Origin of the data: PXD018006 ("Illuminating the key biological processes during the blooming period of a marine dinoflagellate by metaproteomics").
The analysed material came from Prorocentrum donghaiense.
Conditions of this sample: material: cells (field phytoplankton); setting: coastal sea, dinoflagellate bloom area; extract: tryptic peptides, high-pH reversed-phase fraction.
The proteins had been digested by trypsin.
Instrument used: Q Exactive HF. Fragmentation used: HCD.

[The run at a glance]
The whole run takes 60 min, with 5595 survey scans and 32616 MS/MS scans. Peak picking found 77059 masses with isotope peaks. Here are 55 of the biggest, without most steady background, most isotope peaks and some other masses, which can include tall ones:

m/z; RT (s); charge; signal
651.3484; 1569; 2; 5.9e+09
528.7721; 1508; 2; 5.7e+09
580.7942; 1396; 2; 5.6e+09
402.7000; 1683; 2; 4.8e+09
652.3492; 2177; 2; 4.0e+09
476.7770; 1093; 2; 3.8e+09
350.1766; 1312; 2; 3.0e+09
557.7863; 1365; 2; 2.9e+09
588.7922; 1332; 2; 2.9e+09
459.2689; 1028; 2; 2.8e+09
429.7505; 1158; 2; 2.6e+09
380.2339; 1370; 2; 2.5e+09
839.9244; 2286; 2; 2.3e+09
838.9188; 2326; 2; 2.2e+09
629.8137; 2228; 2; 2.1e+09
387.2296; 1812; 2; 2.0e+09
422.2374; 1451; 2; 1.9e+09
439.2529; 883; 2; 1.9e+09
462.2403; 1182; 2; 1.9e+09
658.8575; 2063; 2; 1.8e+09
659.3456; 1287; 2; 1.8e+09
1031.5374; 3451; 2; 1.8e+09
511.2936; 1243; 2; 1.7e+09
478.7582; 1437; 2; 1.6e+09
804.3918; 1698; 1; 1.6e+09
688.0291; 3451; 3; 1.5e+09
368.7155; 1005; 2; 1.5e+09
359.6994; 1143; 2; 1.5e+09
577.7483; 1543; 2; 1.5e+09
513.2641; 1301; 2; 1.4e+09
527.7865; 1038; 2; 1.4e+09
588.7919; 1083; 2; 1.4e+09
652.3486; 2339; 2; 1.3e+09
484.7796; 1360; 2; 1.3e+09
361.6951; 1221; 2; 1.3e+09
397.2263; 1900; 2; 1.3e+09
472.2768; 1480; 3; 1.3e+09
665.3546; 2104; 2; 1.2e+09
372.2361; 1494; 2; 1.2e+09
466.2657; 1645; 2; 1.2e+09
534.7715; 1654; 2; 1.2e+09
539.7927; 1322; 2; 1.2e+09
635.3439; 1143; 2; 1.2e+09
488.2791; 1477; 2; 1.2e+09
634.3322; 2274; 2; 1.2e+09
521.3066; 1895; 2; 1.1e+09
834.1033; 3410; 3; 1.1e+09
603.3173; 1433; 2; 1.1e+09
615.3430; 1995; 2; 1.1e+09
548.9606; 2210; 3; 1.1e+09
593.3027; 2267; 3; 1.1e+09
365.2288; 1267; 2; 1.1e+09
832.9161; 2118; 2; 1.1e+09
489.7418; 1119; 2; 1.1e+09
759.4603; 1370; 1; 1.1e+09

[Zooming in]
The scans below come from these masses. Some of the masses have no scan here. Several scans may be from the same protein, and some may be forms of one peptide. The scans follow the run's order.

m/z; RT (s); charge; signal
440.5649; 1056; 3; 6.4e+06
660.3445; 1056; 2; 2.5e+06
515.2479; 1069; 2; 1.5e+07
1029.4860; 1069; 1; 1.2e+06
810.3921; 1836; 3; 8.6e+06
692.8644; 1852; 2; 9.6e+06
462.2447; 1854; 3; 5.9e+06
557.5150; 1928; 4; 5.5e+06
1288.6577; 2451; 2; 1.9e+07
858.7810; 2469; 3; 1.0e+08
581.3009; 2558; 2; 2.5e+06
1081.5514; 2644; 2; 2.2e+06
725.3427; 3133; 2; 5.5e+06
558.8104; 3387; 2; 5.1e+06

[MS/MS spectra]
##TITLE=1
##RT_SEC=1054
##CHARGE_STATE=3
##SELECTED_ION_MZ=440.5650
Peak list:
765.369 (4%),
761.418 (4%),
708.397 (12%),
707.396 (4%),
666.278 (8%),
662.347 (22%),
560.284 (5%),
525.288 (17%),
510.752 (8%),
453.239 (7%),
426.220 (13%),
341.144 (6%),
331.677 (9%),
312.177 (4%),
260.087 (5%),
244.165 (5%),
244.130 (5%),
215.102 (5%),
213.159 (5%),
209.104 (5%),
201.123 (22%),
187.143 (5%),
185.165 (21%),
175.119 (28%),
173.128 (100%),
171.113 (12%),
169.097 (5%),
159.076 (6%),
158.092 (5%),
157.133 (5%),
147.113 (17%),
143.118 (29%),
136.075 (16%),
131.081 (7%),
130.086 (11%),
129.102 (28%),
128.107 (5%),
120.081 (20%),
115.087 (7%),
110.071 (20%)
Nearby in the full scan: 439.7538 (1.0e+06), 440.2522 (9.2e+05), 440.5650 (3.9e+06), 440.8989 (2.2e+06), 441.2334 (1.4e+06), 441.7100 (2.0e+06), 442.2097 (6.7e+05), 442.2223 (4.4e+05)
Call: SLVDGSVHVNHR - confident
From: RAP domain-containing protein (PCOR1329_LOCUS62864, A0ABN9W0C8, Prorocentrum cordatum)
Fragment ions: y1 at 175.12 | y2 at 312.18 | y3 at 426.22 | y4 at 525.29 | y5 at 662.35 | y5++ at 331.68 | y6 at 761.42 | y8++ at 453.24 | y9++ at 510.75 | y10++ at 560.28 | b2 at 201.12 | y1-NH3 at 158.09 | a2 at 173.13 | int(LV-CO) at 185.17 | int(LV) at 213.16 | int(VD) at 215.10 | int(GSV) at 244.13 | int(DGS) at 260.09 | H immonium at 110.07

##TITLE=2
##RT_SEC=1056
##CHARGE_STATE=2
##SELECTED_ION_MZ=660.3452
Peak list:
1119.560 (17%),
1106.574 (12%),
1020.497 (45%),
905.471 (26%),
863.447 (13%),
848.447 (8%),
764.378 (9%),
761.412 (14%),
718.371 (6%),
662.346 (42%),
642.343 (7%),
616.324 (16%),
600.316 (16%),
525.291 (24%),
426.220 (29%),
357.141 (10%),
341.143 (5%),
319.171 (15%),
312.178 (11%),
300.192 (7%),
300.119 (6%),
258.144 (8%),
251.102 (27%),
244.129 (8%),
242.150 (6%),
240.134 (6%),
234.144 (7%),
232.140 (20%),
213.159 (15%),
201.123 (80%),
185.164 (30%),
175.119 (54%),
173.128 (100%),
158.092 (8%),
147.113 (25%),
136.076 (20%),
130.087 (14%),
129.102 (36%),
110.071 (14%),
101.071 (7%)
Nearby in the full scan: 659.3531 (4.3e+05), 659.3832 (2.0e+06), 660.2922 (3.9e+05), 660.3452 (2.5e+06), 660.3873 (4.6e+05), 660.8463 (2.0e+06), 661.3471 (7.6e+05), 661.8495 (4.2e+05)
The same neutral mass as scan 1, at another charge and at about the same time. The peaks in common include scan 1's b2, y1, y2, y3, y4, y5 and y6.
Call: SLVDGSVHVNHR - confident
From: RAP domain-containing protein (PCOR1329_LOCUS62864, A0ABN9W0C8, Prorocentrum cordatum)
Fragment ions: y1 at 175.12 | y2 at 312.18 | y3 at 426.22 | y4 at 525.29 | y5 at 662.35 | y6 at 761.41 | y7 at 848.45 | y8 at 905.47 | y9 at 1020.50 | y10 at 1119.56 | b2 at 201.12 | b3 at 300.19 | y1-NH3 at 158.09 | a2 at 173.13 | int(LV-CO) at 185.16 | int(LV) at 213.16 | int(GSV) at 244.13 | H immonium at 110.07

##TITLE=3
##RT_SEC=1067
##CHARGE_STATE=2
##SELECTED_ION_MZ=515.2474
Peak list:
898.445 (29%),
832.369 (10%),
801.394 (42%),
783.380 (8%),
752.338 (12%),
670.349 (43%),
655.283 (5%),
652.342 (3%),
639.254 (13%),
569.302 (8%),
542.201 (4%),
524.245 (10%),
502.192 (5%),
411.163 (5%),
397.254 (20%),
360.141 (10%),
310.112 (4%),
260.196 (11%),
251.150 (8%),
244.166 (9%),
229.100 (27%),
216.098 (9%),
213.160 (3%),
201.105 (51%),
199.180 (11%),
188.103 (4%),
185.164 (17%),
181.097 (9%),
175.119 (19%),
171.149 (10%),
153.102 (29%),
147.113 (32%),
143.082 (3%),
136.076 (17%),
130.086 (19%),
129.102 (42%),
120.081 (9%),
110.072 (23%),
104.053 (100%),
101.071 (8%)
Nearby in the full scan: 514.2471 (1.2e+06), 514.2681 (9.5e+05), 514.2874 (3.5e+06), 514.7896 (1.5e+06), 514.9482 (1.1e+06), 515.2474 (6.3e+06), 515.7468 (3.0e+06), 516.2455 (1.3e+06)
Call: MPMTGDHLK - confident
From: GH15-like domain-containing protein (PCOR1329_LOCUS67523, A0ABN9WHY2, Prorocentrum cordatum)
Fragment ions: y1 at 147.11 | y2 at 260.20 | y3 at 397.25 | y5 at 569.30 | y6 at 670.35 | y7 at 801.39 | y8 at 898.45 | b2 at 229.10 | b3 at 360.14 | y1-H2O at 129.10 | y1-NH3 at 130.09 | y6-H2O at 652.34 | y7-H2O at 783.38 | a2 at 201.11 | int(HL) at 251.15 | int(GDH) at 310.11 | int(TGDH) at 411.16 | int(PMTGD) at 502.19 | int(PMTGDH) at 639.25 | M immonium at 104.05 | H immonium at 110.07

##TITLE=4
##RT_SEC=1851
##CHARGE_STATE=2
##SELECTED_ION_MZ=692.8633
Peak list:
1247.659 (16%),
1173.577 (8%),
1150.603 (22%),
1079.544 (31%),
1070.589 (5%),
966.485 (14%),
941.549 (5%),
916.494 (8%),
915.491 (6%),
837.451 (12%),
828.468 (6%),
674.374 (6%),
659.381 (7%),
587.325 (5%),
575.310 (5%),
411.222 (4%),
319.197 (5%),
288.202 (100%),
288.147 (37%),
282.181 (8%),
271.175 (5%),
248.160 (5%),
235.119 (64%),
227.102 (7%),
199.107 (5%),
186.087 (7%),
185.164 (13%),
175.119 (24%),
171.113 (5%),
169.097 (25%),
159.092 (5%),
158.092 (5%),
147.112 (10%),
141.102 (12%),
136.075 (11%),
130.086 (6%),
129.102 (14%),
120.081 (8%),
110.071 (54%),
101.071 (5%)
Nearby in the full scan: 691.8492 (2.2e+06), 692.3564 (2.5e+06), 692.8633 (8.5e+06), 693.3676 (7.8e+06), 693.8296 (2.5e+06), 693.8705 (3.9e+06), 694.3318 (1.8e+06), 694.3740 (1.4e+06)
Call: HPAIEYVTADLR - confident
From: 3-beta hydroxysteroid dehydrogenase/isomerase domain-containing protein (PCOR1329_LOCUS44452, A0ABN9U2C4, Prorocentrum cordatum)
Fragment ions: y1 at 175.12 | y2 at 288.20 | y5 at 575.31 | y6 at 674.37 | y7 at 837.45 | y8 at 966.49 | y10 at 1150.60 | y11 at 1247.66 | b2 at 235.12 | y1-NH3 at 158.09 | y2-NH3 at 271.18 | b3-H2O at 288.15 | int(PA-CO) at 141.10 | int(PA) at 169.10 | int(PAI) at 282.18 | int(PAIE) at 411.22 | H immonium at 110.07 | Y immonium at 136.08

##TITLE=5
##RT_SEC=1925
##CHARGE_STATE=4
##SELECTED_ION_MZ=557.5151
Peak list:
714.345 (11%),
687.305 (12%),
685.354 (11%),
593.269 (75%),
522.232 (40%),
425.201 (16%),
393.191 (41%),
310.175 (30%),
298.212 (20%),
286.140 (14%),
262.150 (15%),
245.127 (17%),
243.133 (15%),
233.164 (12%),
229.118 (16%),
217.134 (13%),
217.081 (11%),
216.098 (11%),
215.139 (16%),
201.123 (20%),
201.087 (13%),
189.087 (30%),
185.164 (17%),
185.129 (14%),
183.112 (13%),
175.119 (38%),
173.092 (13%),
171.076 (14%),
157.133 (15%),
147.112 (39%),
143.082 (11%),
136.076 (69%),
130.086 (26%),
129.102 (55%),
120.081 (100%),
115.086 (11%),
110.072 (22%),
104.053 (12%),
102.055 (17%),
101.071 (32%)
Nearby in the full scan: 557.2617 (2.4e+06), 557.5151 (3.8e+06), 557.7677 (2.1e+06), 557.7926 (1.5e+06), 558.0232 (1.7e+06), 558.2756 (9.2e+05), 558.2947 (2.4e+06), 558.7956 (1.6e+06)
Call: LDGASGLQHHQGGDFLAEMSR as its M+1 isotope - probable
From: RAP domain-containing protein (PCOR1329_LOCUS62864, A0ABN9W0C8, Prorocentrum cordatum)
Fragment ions: y1 at 175.12 | y2 at 262.15 | y3 at 393.19 | y4 at 522.23 | y5 at 593.27 | b2 at 229.12 | b3 at 286.14 | b14++ at 687.31 | y2-NH3 at 245.13 | a2 at 201.12 | int(LA-CO) at 157.13 | int(AE-CO) at 173.09 | int(LA) at 185.13 | int(AE) at 201.09 | int(GAS) at 216.10 | Q immonium at 101.07 | E immonium at 102.06 | M immonium at 104.05 | H immonium at 110.07 | F immonium at 120.08

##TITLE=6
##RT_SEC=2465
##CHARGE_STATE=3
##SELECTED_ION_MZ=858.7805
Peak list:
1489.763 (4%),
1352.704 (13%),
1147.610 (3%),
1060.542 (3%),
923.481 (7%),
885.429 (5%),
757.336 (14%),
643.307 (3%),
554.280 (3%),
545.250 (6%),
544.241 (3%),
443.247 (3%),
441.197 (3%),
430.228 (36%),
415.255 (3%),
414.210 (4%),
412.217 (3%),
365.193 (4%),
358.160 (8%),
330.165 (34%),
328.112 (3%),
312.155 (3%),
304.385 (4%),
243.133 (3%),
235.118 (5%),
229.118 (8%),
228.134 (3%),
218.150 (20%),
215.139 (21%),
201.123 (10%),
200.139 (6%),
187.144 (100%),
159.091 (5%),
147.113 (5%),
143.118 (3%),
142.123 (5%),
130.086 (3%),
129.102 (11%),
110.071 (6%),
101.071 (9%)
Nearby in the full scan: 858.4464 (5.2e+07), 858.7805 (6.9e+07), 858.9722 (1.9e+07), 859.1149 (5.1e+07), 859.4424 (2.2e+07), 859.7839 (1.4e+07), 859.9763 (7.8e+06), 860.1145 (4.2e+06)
Call: TIDLEWVQVHPTGLVKPDDPDAK as its M+1 isotope - confident
From: FAD-dependent oxidoreductase 2 FAD-binding domain-containing protein (PCOR1329_LOCUS82335, A0ABN9Y4N9, Prorocentrum cordatum)
Fragment ions: y1 at 147.11 | y2 at 218.15 | y4 at 430.23 | y5 at 545.25 | y7 at 757.34 | y8 at 885.43 | y13 at 1352.70 | y14 at 1489.76 | b2 at 215.14 | b3 at 330.17 | b4 at 443.25 | y1-H2O at 129.10 | y1-NH3 at 130.09 | y2-H2O at 200.14 | y2-NH3 at 201.12 | y4-H2O at 412.22 | b3-H2O at 312.16 | b5-H2O at 554.28 | a2 at 187.14 | a4 at 415.26 | int(VQ) at 228.13 | int(ID) at 229.12 | int(HP) at 235.12 | int(LE) at 243.13 | int(PDD) at 328.11 | int(DLE) at 358.16 | int(QVH) at 365.19 | int(WVQ) at 414.21 | int(DLEW) at 544.24 | Q immonium at 101.07 | H immonium at 110.07 | W immonium at 159.09

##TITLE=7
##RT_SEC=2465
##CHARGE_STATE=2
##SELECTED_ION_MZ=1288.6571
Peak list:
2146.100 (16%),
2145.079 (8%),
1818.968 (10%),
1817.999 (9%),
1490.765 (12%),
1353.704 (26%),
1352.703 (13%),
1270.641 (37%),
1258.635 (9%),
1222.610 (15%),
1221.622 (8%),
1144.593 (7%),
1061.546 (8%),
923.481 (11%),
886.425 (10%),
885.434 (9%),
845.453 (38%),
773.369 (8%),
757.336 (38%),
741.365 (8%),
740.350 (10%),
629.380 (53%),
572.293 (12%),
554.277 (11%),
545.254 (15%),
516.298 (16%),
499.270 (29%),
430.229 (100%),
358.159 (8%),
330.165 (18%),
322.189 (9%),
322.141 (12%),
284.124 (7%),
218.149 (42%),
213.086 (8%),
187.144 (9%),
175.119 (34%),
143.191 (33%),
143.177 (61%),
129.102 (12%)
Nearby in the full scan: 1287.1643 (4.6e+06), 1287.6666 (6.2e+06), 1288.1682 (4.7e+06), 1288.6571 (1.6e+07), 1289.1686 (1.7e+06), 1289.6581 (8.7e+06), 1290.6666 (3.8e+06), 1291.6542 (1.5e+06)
Call: TIDLEWVQ[+0.9840]VHPTGLVKPDDPDAK as its M+2 isotope - probable
From: FAD-dependent oxidoreductase 2 FAD-binding domain-containing protein (PCOR1329_LOCUS82335, A0ABN9Y4N9, Prorocentrum cordatum)
Fragment ions: y2 at 218.15 | y4 at 430.23 | y5 at 545.25 | y7 at 757.34 | y8 at 885.43 | y13 at 1352.70 | b3 at 330.17 | b5 at 572.29 | b10 at 1222.61 | b15++ at 845.45 | b16 at 1818.00 | b19 at 2145.08 | y1-H2O at 129.10 | b5-H2O at 554.28 | b6-H2O at 740.35 | a2 at 187.14 | int(PD) at 213.09 | int(PDA) at 284.12 | int(DLE) at 358.16 | y13 M+1 at 1353.70

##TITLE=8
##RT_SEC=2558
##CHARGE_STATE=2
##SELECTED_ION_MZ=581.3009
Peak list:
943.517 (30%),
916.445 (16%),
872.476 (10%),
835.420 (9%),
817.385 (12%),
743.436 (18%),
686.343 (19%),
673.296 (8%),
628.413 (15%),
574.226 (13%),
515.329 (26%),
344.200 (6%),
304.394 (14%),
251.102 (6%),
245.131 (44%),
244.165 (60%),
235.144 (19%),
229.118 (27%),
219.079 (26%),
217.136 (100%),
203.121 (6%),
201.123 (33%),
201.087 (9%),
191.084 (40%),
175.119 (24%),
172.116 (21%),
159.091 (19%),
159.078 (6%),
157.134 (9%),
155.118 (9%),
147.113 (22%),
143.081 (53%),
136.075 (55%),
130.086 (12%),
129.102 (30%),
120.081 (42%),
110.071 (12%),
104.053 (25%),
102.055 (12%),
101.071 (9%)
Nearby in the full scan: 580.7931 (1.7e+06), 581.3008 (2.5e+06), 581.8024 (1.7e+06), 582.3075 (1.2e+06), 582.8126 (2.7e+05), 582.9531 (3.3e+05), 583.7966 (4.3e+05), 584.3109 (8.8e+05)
Call: SMAEDLGGLLR - confident
From: Phospholipase B-like (PCOR1329_LOCUS8598, A0ABN9Q3Z1, Prorocentrum cordatum)
Fragment ions: y1 at 175.12 | y5 at 515.33 | y6 at 628.41 | y7 at 743.44 | y8 at 872.48 | y9 at 943.52 | b2 at 219.08 | a2 at 191.08 | E immonium at 102.06 | M immonium at 104.05

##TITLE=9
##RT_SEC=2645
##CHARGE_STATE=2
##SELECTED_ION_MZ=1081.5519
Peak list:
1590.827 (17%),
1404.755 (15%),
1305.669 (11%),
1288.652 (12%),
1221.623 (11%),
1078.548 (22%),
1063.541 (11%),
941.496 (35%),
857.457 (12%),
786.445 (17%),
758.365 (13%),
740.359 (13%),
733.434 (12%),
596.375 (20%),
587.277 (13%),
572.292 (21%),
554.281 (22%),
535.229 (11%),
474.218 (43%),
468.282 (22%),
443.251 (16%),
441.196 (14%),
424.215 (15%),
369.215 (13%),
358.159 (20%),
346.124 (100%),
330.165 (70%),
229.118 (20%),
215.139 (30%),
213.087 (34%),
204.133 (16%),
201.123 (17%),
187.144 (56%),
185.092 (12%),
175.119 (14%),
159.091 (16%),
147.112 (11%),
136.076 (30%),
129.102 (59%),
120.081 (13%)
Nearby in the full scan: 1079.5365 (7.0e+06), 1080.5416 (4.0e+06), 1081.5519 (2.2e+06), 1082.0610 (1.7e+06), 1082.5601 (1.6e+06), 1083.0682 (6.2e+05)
Call: TIDLEWVQVHPTGLVKPDD - probable
From: FAD-dependent oxidoreductase 2 FAD-binding domain-containing protein (PCOR1329_LOCUS82335, A0ABN9Y4N9, Prorocentrum cordatum)
Fragment ions: y3 at 346.12 | y4 at 474.22 | y9 at 941.50 | y10 at 1078.55 | y12 at 1305.67 | y13 at 1404.76 | y14 at 1590.83 | b2 at 215.14 | b3 at 330.17 | b4 at 443.25 | b5 at 572.29 | b6 at 758.37 | b10 at 1221.62 | y12-NH3 at 1288.65 | b5-H2O at 554.28 | b6-H2O at 740.36 | a2 at 187.14 | int(PD-CO) at 185.09 | int(ID-CO) at 201.12 | int(PD) at 213.09 | int(ID) at 229.12 | int(DLE) at 358.16 | int(PTGL) at 369.22 | int(PTGLV) at 468.28 | int(PTGLVK) at 596.38 | W immonium at 159.09

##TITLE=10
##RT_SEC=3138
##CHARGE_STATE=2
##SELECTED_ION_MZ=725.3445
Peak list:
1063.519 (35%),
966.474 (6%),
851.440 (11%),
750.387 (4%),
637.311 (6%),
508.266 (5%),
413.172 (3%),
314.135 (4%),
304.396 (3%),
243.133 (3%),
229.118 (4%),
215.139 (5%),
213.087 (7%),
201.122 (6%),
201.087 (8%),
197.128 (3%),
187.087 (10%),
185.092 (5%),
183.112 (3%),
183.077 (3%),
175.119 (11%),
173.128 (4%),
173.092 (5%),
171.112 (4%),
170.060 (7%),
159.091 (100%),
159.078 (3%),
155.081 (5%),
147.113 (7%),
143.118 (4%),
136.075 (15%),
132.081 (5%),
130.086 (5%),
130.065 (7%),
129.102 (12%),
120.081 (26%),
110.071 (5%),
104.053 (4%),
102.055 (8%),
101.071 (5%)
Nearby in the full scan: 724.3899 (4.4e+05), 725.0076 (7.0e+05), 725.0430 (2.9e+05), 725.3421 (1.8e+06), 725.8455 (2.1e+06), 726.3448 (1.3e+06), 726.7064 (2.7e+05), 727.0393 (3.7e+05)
Call: EAWPDTIEWFR - confident
From: 3-beta hydroxysteroid dehydrogenase/isomerase domain-containing protein (PCOR1329_LOCUS44452, A0ABN9U2C4, Prorocentrum cordatum)
Fragment ions: y1 at 175.12 | y3 at 508.27 | y4 at 637.31 | y5 at 750.39 | y6 at 851.44 | y7 at 966.47 | y8 at 1063.52 | b2 at 201.09 | b2-H2O at 183.08 | a1 at 102.06 | a2 at 173.09 | int(PD-CO) at 185.09 | int(TI-H2O) at 197.13 | int(PD) at 213.09 | int(TI) at 215.14 | int(IE) at 243.13 | int(PDT) at 314.14 | F immonium at 120.08 | W immonium at 159.09

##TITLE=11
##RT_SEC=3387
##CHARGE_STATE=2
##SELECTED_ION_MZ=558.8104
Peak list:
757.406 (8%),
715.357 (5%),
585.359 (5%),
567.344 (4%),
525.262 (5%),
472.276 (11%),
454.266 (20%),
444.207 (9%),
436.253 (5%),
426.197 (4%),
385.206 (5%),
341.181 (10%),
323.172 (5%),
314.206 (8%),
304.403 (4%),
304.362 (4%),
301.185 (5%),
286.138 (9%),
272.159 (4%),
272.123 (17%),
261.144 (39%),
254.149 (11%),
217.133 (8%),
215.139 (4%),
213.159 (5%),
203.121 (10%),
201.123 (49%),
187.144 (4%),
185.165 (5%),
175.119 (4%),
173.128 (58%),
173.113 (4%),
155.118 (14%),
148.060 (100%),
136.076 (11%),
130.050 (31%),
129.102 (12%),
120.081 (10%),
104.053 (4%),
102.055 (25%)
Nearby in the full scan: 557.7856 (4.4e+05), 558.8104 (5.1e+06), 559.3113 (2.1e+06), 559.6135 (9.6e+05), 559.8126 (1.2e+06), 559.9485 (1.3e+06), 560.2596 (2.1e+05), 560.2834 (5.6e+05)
Call: SLLSALGDVLE - confident
From: RAP domain-containing protein (PCOR1329_LOCUS62864, A0ABN9W0C8, Prorocentrum cordatum)
Fragment ions: y1 at 148.06 | y2 at 261.14 | b2 at 201.12 | b3 at 314.21 | b5 at 472.28 | b6 at 585.36 | b8 at 757.41 | y1-H2O at 130.05 | b5-H2O at 454.27 | b6-H2O at 567.34 | a2 at 173.13 | int(VL-CO) at 185.17 | int(VL) at 213.16 | int(LSA-H2O) at 254.15 | int(GDV) at 272.12 | int(LSA) at 272.16 | int(LGD) at 286.14 | int(LGDV) at 385.21 | E immonium at 102.06

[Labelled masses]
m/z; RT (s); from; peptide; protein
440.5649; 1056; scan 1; SLVDGSVHVNHR; RAP domain-containing protein (A0ABN9W0C8)
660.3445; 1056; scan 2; SLVDGSVHVNHR; RAP domain-containing protein (A0ABN9W0C8)
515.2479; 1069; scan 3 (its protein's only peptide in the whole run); MPMTGDHLK; GH15-like domain-containing protein (A0ABN9WHY2) (rests on one peptide)
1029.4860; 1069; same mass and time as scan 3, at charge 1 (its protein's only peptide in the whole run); MPMTGDHLK; GH15-like domain-containing protein (A0ABN9WHY2) (rests on one peptide)
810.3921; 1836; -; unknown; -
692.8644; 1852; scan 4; HPAIEYVTADLR; 3-beta hydroxysteroid dehydrogenase/isomerase domain-containing protein (A0ABN9U2C4)
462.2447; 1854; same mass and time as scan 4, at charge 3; HPAIEYVTADLR; 3-beta hydroxysteroid dehydrogenase/isomerase domain-containing protein (A0ABN9U2C4)
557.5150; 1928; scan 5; LDGASGLQHHQGGDFLAEMSR as its M+1 isotope; RAP domain-containing protein (A0ABN9W0C8)
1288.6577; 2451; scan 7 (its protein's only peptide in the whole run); TIDLEWVQ[+0.9840]VHPTGLVKPDDPDAK as its M+2 isotope; FAD-dependent oxidoreductase 2 FAD-binding domain-containing protein (A0ABN9Y4N9) (rests on one peptide)
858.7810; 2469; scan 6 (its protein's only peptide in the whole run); TIDLEWVQVHPTGLVKPDDPDAK as its M+1 isotope; FAD-dependent oxidoreductase 2 FAD-binding domain-containing protein (A0ABN9Y4N9) (rests on one peptide)
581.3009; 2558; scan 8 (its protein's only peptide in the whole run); SMAEDLGGLLR; Phospholipase B-like (A0ABN9Q3Z1) (rests on one peptide)
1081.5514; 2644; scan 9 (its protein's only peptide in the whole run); TIDLEWVQVHPTGLVKPDD; FAD-dependent oxidoreductase 2 FAD-binding domain-containing protein (A0ABN9Y4N9) (rests on one peptide)
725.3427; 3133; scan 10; EAWPDTIEWFR; 3-beta hydroxysteroid dehydrogenase/isomerase domain-containing protein (A0ABN9U2C4)
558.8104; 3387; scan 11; SLLSALGDVLE; RAP domain-containing protein (A0ABN9W0C8)

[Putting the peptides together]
- Scans 1, 2, 5 and 11: 3 peptides of RAP domain-containing protein (PCOR1329_LOCUS62864, A0ABN9W0C8, Prorocentrum cordatum). These scans cover residues 354-374, 652-663 and 751-761 of its 761 residues.
- Scans 4 and 10: 2 peptides of 3-beta hydroxysteroid dehydrogenase/isomerase domain-containing protein (PCOR1329_LOCUS44452, A0ABN9U2C4, Prorocentrum cordatum). These scans cover residues 76-87 and 365-375 of its 411 residues.
- Scans 6, 7 and 9: 2 peptides of FAD-dependent oxidoreductase 2 FAD-binding domain-containing protein (PCOR1329_LOCUS82335, A0ABN9Y4N9, Prorocentrum cordatum). These scans cover residues 421-443 of its 688 residues.